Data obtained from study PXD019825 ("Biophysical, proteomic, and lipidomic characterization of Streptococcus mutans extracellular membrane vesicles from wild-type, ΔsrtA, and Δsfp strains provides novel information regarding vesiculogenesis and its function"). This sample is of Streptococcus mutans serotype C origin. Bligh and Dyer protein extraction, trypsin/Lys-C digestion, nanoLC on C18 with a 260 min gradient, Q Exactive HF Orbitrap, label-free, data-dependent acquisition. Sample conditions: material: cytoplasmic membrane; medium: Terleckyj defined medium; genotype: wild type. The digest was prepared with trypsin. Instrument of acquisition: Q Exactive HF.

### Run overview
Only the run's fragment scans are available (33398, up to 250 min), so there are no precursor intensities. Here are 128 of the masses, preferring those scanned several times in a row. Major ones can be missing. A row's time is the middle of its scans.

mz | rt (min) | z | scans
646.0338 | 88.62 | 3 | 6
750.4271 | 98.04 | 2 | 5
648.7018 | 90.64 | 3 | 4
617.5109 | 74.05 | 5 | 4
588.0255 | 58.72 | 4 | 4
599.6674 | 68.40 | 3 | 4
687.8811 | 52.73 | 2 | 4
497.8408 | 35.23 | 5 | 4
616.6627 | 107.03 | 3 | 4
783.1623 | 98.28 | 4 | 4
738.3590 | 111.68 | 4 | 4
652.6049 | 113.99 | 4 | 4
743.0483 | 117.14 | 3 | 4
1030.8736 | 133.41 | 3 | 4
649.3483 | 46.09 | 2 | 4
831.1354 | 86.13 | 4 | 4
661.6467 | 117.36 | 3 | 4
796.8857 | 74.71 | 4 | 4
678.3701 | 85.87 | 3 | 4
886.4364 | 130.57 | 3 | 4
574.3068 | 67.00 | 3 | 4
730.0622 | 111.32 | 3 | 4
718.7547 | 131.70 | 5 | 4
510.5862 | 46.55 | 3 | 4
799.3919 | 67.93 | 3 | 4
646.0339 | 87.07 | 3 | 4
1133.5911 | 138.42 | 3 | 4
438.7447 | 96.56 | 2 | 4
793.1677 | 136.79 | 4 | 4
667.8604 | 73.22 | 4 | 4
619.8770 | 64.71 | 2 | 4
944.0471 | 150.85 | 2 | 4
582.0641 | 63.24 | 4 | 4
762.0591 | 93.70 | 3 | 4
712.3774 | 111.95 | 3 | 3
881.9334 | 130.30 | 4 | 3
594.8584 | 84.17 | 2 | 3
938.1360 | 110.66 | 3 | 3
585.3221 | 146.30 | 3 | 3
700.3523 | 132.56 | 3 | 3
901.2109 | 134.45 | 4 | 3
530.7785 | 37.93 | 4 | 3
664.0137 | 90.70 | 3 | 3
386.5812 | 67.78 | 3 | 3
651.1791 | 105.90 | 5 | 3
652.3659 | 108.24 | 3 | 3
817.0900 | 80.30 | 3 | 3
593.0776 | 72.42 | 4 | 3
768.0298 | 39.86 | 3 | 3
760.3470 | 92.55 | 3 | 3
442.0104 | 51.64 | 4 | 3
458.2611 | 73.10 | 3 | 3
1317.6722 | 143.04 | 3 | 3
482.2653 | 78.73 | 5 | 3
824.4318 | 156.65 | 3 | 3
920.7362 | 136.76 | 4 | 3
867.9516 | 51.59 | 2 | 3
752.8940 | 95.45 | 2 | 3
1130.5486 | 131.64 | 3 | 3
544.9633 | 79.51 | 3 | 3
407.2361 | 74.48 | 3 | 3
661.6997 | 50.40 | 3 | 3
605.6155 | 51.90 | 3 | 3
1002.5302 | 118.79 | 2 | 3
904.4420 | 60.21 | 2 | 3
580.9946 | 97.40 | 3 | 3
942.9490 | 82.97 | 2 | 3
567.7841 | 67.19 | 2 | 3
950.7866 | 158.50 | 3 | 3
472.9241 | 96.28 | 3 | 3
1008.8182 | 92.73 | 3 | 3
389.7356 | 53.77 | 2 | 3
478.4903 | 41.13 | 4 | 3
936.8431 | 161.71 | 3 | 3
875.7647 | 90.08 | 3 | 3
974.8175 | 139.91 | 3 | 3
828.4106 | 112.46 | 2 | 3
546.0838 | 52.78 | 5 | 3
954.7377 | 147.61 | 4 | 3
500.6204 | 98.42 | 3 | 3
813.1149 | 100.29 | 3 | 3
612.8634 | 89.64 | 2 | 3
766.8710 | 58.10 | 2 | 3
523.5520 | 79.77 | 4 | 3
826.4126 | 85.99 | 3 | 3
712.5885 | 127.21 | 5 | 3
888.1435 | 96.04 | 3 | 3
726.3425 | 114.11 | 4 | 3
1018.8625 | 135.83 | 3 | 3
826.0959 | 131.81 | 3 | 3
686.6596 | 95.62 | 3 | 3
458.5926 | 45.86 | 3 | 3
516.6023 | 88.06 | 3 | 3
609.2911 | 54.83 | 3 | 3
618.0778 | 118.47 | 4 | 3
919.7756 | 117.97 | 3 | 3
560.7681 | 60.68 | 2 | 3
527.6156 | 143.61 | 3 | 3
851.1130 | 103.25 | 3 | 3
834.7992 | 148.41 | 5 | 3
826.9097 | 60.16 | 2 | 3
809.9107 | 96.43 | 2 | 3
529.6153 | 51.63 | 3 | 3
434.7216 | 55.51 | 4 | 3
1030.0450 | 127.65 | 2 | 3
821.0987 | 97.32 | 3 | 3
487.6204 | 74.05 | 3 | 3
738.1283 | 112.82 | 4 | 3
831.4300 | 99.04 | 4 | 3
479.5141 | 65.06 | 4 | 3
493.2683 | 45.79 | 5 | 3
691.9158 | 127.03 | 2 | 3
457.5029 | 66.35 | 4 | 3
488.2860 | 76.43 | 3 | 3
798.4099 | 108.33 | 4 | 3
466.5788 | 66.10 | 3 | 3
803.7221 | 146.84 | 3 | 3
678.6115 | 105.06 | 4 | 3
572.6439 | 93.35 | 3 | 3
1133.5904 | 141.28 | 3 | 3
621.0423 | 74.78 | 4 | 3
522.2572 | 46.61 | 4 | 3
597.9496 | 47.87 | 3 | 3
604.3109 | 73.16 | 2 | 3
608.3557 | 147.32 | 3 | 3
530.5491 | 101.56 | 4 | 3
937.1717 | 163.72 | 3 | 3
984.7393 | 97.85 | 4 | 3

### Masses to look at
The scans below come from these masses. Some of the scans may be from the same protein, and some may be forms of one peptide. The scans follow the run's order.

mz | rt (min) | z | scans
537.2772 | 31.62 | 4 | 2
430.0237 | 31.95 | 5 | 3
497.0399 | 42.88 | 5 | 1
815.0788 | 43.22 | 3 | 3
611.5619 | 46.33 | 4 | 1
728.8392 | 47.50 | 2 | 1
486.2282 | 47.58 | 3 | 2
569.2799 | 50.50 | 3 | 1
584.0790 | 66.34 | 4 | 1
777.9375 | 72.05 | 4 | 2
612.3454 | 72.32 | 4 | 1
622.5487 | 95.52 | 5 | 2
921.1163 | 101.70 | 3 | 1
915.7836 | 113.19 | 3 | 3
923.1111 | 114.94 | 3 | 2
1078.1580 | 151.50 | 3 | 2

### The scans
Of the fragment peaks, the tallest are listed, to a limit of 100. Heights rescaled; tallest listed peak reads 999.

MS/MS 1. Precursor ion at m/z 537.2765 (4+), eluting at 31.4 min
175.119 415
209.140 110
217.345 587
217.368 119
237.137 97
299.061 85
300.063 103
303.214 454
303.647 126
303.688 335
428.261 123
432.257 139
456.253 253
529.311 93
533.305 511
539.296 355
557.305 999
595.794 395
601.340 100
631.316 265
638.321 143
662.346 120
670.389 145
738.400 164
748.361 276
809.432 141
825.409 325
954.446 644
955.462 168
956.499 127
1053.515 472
Peak identities: 175.12 = y1, 303.21 = y2, 432.26 = y3, 533.31 = y4, 662.35 = y5, 825.41 = y6, 954.45 = y7, 1053.52 = y8, 595.79 = y9^2, 631.32 = y10^2, 456.25 = b4, 557.31 = b5, 670.39 = b6, 539.30 = b5-H2O, 428.26 = a4, 529.31 = a5, 209.14 = int HV-CO, 237.14 = int HV
Best match: ERGITINTAHVEYETEKR
Posterior probability: 0.99

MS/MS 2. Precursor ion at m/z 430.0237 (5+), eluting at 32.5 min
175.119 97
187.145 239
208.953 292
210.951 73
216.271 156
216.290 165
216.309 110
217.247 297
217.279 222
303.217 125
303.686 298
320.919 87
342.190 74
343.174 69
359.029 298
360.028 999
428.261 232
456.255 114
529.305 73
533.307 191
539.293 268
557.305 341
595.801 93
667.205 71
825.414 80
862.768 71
Same neutral mass as scan 1, in a different charge state. Recurring here: scan 1's b4, b5, y1, y2, y4, y6 and y9^2.
Peak identities: 175.12 = y1, 303.22 = y2, 533.31 = y4, 825.41 = y6, 595.80 = y9^2, 343.17 = b3, 456.26 = b4, 557.31 = b5, 539.29 = b5-H2O, 428.26 = a4
Best match: ERGITINTAHVEYETEKR
Posterior probability: 0.90

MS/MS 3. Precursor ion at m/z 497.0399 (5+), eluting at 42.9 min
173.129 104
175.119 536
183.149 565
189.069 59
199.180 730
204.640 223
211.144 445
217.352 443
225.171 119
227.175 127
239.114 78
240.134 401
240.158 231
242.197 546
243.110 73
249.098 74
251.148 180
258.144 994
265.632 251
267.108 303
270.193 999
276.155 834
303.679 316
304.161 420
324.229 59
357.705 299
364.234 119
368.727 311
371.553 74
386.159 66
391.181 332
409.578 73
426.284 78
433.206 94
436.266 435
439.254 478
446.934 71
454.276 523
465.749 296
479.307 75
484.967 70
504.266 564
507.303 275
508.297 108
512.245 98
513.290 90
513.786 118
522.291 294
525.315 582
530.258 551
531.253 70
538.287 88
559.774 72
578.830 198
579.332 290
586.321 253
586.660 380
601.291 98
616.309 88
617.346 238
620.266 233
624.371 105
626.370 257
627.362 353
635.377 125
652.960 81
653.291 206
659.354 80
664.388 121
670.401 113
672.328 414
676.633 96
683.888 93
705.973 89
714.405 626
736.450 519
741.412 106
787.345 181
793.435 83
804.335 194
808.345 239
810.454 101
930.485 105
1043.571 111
Peak identities: 175.12 = y1, 304.16 = y2, 433.21 = y3, 530.26 = y4, 265.63 = y4^2, 601.29 = y5, 672.33 = y6, 787.35 = y7, 808.35 = y14^2, 652.96 = y17^3, 676.63 = y18^3, 270.19 = b2, 454.28 = b4, 525.32 = b5, 624.37 = b6, 512.25 = y4-H2O, 436.27 = b4-H2O, 507.30 = b5-H2O, 242.20 = a2, 426.28 = a4, 240.13 = int AAP, 258.14 = int SAV
Best match: RLPSAVNQPKDYSSIDAAPEER, carrying a calcium ion in place of two protons (+37.947 Da) at an undetermined site
Posterior probability: 0.90

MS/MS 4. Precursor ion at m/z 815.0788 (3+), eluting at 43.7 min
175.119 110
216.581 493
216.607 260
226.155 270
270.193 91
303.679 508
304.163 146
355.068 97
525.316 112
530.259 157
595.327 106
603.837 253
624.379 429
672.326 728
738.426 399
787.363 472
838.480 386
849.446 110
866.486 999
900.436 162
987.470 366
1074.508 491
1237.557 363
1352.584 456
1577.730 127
Relative to scan 3, the neutral mass is about 37.95 Da lighter. Shared peaks include that scan's b2, b5, b6, y1, y2, y4, y6 and y7.
Peak identities: 175.12 = y1, 304.16 = y2, 530.26 = y4, 672.33 = y6, 787.36 = y7, 900.44 = y8, 987.47 = y9, 1074.51 = y10, 1237.56 = y11, 1352.58 = y12, 1577.73 = y14, 270.19 = b2, 525.32 = b5, 624.38 = b6, 738.43 = b7, 866.49 = b8, 603.84 = b11^2, 849.45 = b8-NH3, 595.33 = b11-NH3^2, 226.16 = int PK
Best match: RLPSAVNQPKDYSSIDAAPEER
Posterior probability: 0.99

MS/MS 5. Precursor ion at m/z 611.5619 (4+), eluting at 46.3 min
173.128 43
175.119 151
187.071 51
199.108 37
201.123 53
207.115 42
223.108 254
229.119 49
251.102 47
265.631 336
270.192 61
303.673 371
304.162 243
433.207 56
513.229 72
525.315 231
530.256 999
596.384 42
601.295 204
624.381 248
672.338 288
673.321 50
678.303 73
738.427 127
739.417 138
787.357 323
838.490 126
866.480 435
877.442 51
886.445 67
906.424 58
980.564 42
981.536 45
Same neutral mass as scan 4, at another charge, but 3 min later. Recurring here: that scan's b6, b7, b8, y1, y2, y4, y6 and y7.
Peak identities: 175.12 = y1, 304.16 = y2, 433.21 = y3, 530.26 = y4, 265.63 = y4^2, 601.30 = y5, 672.34 = y6, 787.36 = y7, 270.19 = b2, 525.32 = b5, 624.38 = b6, 738.43 = b7, 866.48 = b8, 886.45 = b16^2, 513.23 = y4-NH3, 877.44 = b16-H2O^2, 596.38 = a6, 838.49 = a8, 173.13 = int SI-CO, 187.07 = int DA, 201.12 = int SI, 223.11 = int YS-CO, 229.12 = int ID, 251.10 = int YS
Best match: RLPSAVNQPKDYSSIDAAPEER
Posterior probability: 0.99

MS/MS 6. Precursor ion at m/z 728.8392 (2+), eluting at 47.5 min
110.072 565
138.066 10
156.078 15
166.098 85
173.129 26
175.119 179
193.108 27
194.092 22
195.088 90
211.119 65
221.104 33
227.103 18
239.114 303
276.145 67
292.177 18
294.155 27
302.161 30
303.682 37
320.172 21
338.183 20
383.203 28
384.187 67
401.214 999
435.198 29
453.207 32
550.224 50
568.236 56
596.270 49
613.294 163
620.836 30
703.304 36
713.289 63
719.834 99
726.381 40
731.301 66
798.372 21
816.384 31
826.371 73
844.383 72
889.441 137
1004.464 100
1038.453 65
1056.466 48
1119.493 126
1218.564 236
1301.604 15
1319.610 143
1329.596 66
Peak identities: 175.12 = y1, 401.21 = y3, 613.29 = y5, 726.38 = y6, 889.44 = y7, 1004.46 = y8, 1119.49 = y9, 1218.56 = y10, 1319.61 = y11, 239.11 = b2, 338.18 = b3, 453.21 = b4, 568.24 = b5, 731.30 = b6, 844.38 = b7, 1056.47 = b9, 383.20 = y3-H2O, 384.19 = y3-NH3, 596.27 = y5-NH3, 1301.60 = y11-H2O, 221.10 = b2-H2O, 320.17 = b3-H2O, 435.20 = b4-H2O, 550.22 = b5-H2O, 713.29 = b6-H2O, 826.37 = b7-H2O, 1038.45 = b9-H2O, 211.12 = a2, 703.30 = a6, 816.38 = a7, 719.83 = precursor-H2O^2, 227.10 = int PE, 110.07 = imm(H)
Best match: HTVDDYIPDPER
Posterior probability: 0.99

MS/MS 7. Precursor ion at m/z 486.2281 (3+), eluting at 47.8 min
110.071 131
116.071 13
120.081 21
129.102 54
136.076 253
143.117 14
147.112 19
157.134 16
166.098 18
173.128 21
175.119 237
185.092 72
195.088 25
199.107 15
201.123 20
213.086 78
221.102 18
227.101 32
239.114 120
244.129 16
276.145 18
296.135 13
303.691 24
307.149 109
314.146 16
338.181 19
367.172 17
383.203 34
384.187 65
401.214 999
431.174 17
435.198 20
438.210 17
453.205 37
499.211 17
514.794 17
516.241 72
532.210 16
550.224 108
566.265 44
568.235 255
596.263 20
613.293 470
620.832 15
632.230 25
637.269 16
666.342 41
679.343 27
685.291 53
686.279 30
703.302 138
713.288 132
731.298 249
Same neutral mass as scan 6, in a different charge state and at about the same time. The peaks in common include that scan's b2, b3, b4, b5, b6, y1, y3 and y5.
Peak identities: 175.12 = y1, 401.21 = y3, 516.24 = y4, 613.29 = y5, 307.15 = y5^2, 239.11 = b2, 338.18 = b3, 453.21 = b4, 568.24 = b5, 731.30 = b6, 383.20 = y3-H2O, 384.19 = y3-NH3, 499.21 = y4-NH3, 596.26 = y5-NH3, 221.10 = b2-H2O, 435.20 = b4-H2O, 550.22 = b5-H2O, 713.29 = b6-H2O, 703.30 = a6, 173.13 = int TV-CO, 185.09 = int PD-CO, 199.11 = int PE-CO, 201.12 = int TV, 213.09 = int PD, 227.10 = int PE, 431.17 = int TVDD, 110.07 = imm(H), 136.08 = imm(Y)
Best match: HTVDDYIPDPER
Posterior probability: 0.99

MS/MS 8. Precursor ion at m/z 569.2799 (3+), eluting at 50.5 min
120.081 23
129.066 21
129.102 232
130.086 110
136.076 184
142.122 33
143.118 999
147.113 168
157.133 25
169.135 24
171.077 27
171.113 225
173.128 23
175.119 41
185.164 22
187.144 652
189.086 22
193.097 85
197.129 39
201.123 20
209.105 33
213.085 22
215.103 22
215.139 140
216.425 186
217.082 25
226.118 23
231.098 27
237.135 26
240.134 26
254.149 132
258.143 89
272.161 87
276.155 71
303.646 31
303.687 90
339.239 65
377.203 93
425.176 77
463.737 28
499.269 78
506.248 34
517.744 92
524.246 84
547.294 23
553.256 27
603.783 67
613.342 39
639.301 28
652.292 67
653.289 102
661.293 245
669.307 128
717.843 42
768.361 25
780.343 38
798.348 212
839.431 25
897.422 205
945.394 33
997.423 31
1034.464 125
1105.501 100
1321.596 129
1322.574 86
Peak identities: 147.11 = y1, 276.16 = y2, 377.20 = y3, 506.25 = y4, 669.31 = y5, 798.35 = y6, 897.42 = y7, 1034.46 = y8, 517.74 = y8^2, 1105.50 = y9, 553.26 = y9^2, 603.78 = y10^2, 1321.60 = y11, 661.29 = y11^2, 717.84 = y12^2, 768.36 = y13^2, 171.11 = b2, 272.16 = b3, 129.10 = y1-H2O, 130.09 = y1-NH3, 258.14 = y2-H2O, 652.29 = y5-NH3, 780.34 = y6-H2O, 254.15 = b3-H2O, 143.12 = a2, 187.14 = int IT-CO, 189.09 = int N(deam)T-CO, 197.13 = int IT-H2O, 209.11 = int AH, 213.09 = int ET-H2O, 215.14 = int IT, 217.08 = int N(deam)T, 231.10 = int ET, 237.14 = int HV, 425.18 = int N(deam)TAH, 136.08 = imm(Y)
Best match: GITIN(deam)TAHVEYETEK
Posterior probability: 0.99

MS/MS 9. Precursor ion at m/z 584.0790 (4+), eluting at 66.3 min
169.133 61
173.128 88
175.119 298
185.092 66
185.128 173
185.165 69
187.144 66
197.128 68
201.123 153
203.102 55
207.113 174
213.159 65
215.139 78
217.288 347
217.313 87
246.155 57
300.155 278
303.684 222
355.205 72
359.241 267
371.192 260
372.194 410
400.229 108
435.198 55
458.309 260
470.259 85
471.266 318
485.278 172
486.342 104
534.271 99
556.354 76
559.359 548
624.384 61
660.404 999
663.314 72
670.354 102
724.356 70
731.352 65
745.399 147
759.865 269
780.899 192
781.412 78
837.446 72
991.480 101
Peak identities: 175.12 = y1, 246.16 = y2, 359.24 = y3, 458.31 = y4, 559.36 = y5, 660.40 = y6, 745.40 = b15^2, 780.90 = b16^2, 837.45 = b17^2, 556.35 = y11-H2O^2
Best match: GTIGHVDHGKTTLTAAITTVLAR
Posterior probability: 0.90

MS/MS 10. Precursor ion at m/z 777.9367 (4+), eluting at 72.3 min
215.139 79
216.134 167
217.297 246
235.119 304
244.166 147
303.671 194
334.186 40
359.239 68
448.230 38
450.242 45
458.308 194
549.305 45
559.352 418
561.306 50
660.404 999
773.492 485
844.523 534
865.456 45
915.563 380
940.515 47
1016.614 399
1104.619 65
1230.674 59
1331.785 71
Against scan 9, this peptide measures about 775.43 Da heavier. Shared peaks include that scan's y3, y4, y5 and y6.
Peak identities: 359.24 = y3, 458.31 = y4, 559.35 = y5, 660.40 = y6, 773.49 = y7, 844.52 = y8, 915.56 = y9, 1016.61 = y10, 1331.79 = y13, 216.13 = b2, 450.24 = b4, 549.31 = b5, 1104.62 = b11, 215.14 = int TI, 235.12 = int PH, 334.19 = int PHV, 448.23 = int PHVN
Best match: SKPHVNIGTIGHVDHGKTTLTAAITTVLAR
Posterior probability: 0.90

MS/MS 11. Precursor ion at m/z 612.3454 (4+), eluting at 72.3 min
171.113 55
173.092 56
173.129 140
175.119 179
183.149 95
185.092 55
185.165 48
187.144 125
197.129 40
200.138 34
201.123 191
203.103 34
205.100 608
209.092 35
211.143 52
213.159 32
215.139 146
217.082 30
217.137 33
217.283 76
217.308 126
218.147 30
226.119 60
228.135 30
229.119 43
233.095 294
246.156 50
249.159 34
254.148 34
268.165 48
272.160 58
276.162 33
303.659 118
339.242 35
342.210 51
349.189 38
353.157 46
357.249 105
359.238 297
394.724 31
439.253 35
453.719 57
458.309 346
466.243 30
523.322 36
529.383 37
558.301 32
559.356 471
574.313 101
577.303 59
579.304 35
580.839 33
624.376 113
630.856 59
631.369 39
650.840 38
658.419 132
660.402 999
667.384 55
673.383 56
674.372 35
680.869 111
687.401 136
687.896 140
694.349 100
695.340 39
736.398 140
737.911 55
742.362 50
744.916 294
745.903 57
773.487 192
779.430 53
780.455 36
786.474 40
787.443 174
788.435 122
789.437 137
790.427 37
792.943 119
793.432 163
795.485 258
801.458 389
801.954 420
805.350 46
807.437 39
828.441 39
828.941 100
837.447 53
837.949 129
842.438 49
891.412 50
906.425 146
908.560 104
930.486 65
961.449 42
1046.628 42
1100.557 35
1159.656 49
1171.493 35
Compared with scan 9, this peptide measures about 113.07 Da heavier. The peaks in common include that scan's y1, y2, y3, y4, y5 and y6. Moved by the same mass, divided by the ion's charge: scan 9's b16^2 to 837.45 (b17^2 here).
Peak identities: 175.12 = y1, 246.16 = y2, 359.24 = y3, 458.31 = y4, 559.36 = y5, 660.40 = y6, 773.49 = y7, 171.11 = b2, 272.16 = b3, 930.49 = b9, 558.30 = b11^2, 837.45 = b17^2, 342.21 = y3-NH3, 254.15 = b3-H2O, 650.84 = b13-NH3^2, 828.44 = b17-H2O^2, 828.94 = b17-NH3^2
Best match: IGTIGHVDHGKTTLTAAITTVLAR
Posterior probability: 0.99

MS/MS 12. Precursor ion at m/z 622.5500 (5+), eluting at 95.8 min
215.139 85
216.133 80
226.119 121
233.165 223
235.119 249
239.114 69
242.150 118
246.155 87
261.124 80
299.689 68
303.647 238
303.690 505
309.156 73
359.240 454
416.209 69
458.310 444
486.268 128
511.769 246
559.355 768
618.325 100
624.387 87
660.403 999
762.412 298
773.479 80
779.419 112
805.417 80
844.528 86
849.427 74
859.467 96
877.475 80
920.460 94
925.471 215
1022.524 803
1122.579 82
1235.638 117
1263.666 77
The same neutral mass as scan 10, at another charge, but 23 min later. Recurring here: scan 10's b2, y3, y4, y5, y6, y7 and y8.
Peak identities: 246.16 = y2, 359.24 = y3, 458.31 = y4, 559.36 = y5, 660.40 = y6, 773.48 = y7, 844.53 = y8, 216.13 = b2, 779.42 = b23^3, 215.14 = int TI, 235.12 = int PH
Best match: SKPHVNIGTIGHVDHGKTTLTAAITTVLAR
Posterior probability: 0.90

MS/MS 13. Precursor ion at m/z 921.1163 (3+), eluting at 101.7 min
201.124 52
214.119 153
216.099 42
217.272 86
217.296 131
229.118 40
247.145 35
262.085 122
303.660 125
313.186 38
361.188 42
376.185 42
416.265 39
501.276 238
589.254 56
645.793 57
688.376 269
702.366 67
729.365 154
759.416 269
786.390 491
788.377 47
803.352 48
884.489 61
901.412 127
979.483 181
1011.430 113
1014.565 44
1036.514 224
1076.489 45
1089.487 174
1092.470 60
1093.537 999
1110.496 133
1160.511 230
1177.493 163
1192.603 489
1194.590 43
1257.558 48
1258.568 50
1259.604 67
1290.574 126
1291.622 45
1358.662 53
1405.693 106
Peak identities: 501.28 = y4, 729.37 = y6, 786.39 = y7, 901.41 = y8, 1089.49 = y10, 1259.60 = y12, 1358.66 = y13, 262.09 = b2, 1177.49 = b12, 1290.57 = b13
Best match: NM(ox)ITGAAQMDGAILVVASTDGPMPQTR
Posterior probability: 0.85
Close rivals: NMITGAAQM(ox)DGAILVVASTDGPMPQTR (0.05)
Too few site-determining ions to place the modification firmly.

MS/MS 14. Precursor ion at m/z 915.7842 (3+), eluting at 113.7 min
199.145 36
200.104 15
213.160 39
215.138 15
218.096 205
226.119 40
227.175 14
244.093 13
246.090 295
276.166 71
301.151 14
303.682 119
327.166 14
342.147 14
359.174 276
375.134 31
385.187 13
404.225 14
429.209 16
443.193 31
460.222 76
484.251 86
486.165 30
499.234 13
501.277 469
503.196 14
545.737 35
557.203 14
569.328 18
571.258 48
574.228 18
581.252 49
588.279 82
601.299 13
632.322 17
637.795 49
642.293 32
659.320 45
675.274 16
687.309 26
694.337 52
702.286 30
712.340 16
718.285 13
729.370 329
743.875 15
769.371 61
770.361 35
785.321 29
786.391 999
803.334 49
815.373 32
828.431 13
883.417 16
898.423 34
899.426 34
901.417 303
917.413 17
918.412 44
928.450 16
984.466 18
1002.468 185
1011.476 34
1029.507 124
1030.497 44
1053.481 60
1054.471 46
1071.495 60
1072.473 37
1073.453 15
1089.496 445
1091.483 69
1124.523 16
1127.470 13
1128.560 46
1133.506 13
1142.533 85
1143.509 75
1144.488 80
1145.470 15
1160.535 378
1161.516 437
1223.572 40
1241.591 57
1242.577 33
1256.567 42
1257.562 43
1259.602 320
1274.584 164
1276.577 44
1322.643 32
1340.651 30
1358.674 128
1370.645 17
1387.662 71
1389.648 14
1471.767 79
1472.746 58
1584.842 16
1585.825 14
Compared with scan 13, this peptide measures about 16.00 Da lighter. The peaks in common include that scan's y4, y6, y7, y8, y10, y12 and y13. Moved by the same mass: scan 13's b2 to 246.09, b13 to 1274.58.
Peak identities: 276.17 = y2, 404.23 = y3, 501.28 = y4, 632.32 = y5, 729.37 = y6, 786.39 = y7, 901.42 = y8, 1002.47 = y9, 1089.50 = y10, 1160.54 = y11, 1259.60 = y12, 1358.67 = y13, 1471.77 = y14, 1584.84 = y15, 246.09 = b2, 359.17 = b3, 460.22 = b4, 588.28 = b6, 659.32 = b7, 918.41 = b9, 1274.58 = b13, 1387.66 = b14, 484.25 = y4-NH3, 712.34 = y6-NH3, 385.19 = y7-NH3^2, 1071.50 = y10-H2O, 1142.53 = y11-H2O, 1241.59 = y12-H2O, 1242.58 = y12-NH3, 1340.65 = y13-H2O, 342.15 = b3-NH3, 443.19 = b4-NH3, 499.23 = b5-H2O, 571.26 = b6-NH3, 642.29 = b7-NH3, 769.37 = b8-H2O, 1256.57 = b13-H2O, 1257.56 = b13-NH3, 1370.65 = b14-NH3, 218.10 = a2, 199.15 = int VV, 200.10 = int AQ, 213.16 = int LV, 215.14 = int IT, 226.12 = int PQ, 227.18 = int IL, 244.09 = int DGA, 301.15 = int TGAA, 327.17 = int PQT, 375.13 = int QMD
Best match: NMITGAAQMDGAILVVASTDGPMPQTR
Posterior probability: 0.99

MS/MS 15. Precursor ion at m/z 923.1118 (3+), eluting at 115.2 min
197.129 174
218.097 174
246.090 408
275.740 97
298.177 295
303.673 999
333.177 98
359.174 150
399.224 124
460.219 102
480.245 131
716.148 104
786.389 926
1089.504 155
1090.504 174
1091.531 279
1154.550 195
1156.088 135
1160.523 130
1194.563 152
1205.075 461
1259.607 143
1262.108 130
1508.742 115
Peak identities: 786.39 = y7, 1089.50 = y10, 1160.52 = y11, 1259.61 = y12, 1154.55 = y23^2, 1205.08 = y24^2, 246.09 = b2, 359.17 = b3, 460.22 = b4, 1508.74 = b15, 218.10 = a2, 1090.50 = y10 iso1
Best match: NMITGAAQMDGAILVVASTDGPMPQTR + a sodium ion in place of a proton (+21.982 Da) (site open)
Posterior probability: 0.40

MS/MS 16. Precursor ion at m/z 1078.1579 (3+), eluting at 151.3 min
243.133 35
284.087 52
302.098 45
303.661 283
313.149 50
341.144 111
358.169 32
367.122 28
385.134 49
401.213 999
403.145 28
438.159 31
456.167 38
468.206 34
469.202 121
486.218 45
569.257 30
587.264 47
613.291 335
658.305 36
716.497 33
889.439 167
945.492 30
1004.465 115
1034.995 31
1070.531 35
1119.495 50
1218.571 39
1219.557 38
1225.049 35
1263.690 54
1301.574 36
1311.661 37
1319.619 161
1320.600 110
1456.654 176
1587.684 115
Compared with scan 6, the neutral mass is about 1775.79 Da heavier. Shared peaks include scan 6's y3, y5, y7, y8, y9, y10 and y11.
Peak identities: 401.21 = y3, 613.29 = y5, 889.44 = y7, 1004.47 = y8, 1119.50 = y9, 1218.57 = y10, 1319.62 = y11, 1456.65 = y12, 1587.68 = y13, 486.22 = b5, 587.26 = b6, 658.31 = b7, 468.21 = b5-H2O, 569.26 = b6-H2O, 1301.57 = b23-H2O^2, 243.13 = int LE, 284.09 = int EGD-H2O, 302.10 = int EGD, 403.15 = int EGDT
Best match: ALEGDTAQEDIIM(ox)ELMHTVDDYIPDPER
Posterior probability: 0.80
Close rivals: ALEGDTAQEDIIMELM(ox)HTVDDYIPDPER (0.10)
Too few site-determining ions to place the modification firmly.

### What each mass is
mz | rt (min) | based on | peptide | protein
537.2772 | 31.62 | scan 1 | ERGITINTAHVEYETEKR | tuf
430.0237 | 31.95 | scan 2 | ERGITINTAHVEYETEKR | tuf
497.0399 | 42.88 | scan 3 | RLPSAVNQPKDYSSIDAAPEER with a calcium ion in place of two protons (+37.947 Da); the site is not settled | tuf
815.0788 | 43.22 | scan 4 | RLPSAVNQPKDYSSIDAAPEER | tuf
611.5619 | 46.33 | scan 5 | RLPSAVNQPKDYSSIDAAPEER | tuf
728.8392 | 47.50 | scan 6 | HTVDDYIPDPER | tuf
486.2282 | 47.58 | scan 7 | HTVDDYIPDPER | tuf
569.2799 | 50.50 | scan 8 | GITIN(deam)TAHVEYETEK | tuf
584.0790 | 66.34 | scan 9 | GTIGHVDHGKTTLTAAITTVLAR | tuf
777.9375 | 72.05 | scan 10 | SKPHVNIGTIGHVDHGKTTLTAAITTVLAR | tuf
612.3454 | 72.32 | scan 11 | IGTIGHVDHGKTTLTAAITTVLAR | tuf
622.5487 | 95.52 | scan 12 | SKPHVNIGTIGHVDHGKTTLTAAITTVLAR | tuf
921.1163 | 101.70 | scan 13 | NM(ox)ITGAAQMDGAILVVASTDGPMPQTR (site uncertain) | tuf
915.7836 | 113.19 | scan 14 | NMITGAAQMDGAILVVASTDGPMPQTR | tuf
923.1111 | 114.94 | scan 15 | NMITGAAQMDGAILVVASTDGPMPQTR and a sodium ion in place of a proton (+21.982 Da), position not fixed by the fragments (only a guess) | tuf, if the peptide is right
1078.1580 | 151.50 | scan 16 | ALEGDTAQEDIIM(ox)ELMHTVDDYIPDPER (site uncertain) | tuf

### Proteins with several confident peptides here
- Scans 1, 2, 3, 4, 5, 6, 7, 8, 9, 10, 11, 12, 13, 14 and 16: 9 peptides of Elongation factor Tu (tuf, P72483). These scans cover residues 9-78, 94-120 and 181-208 of its 398 residues. Scan 15 may belong here too.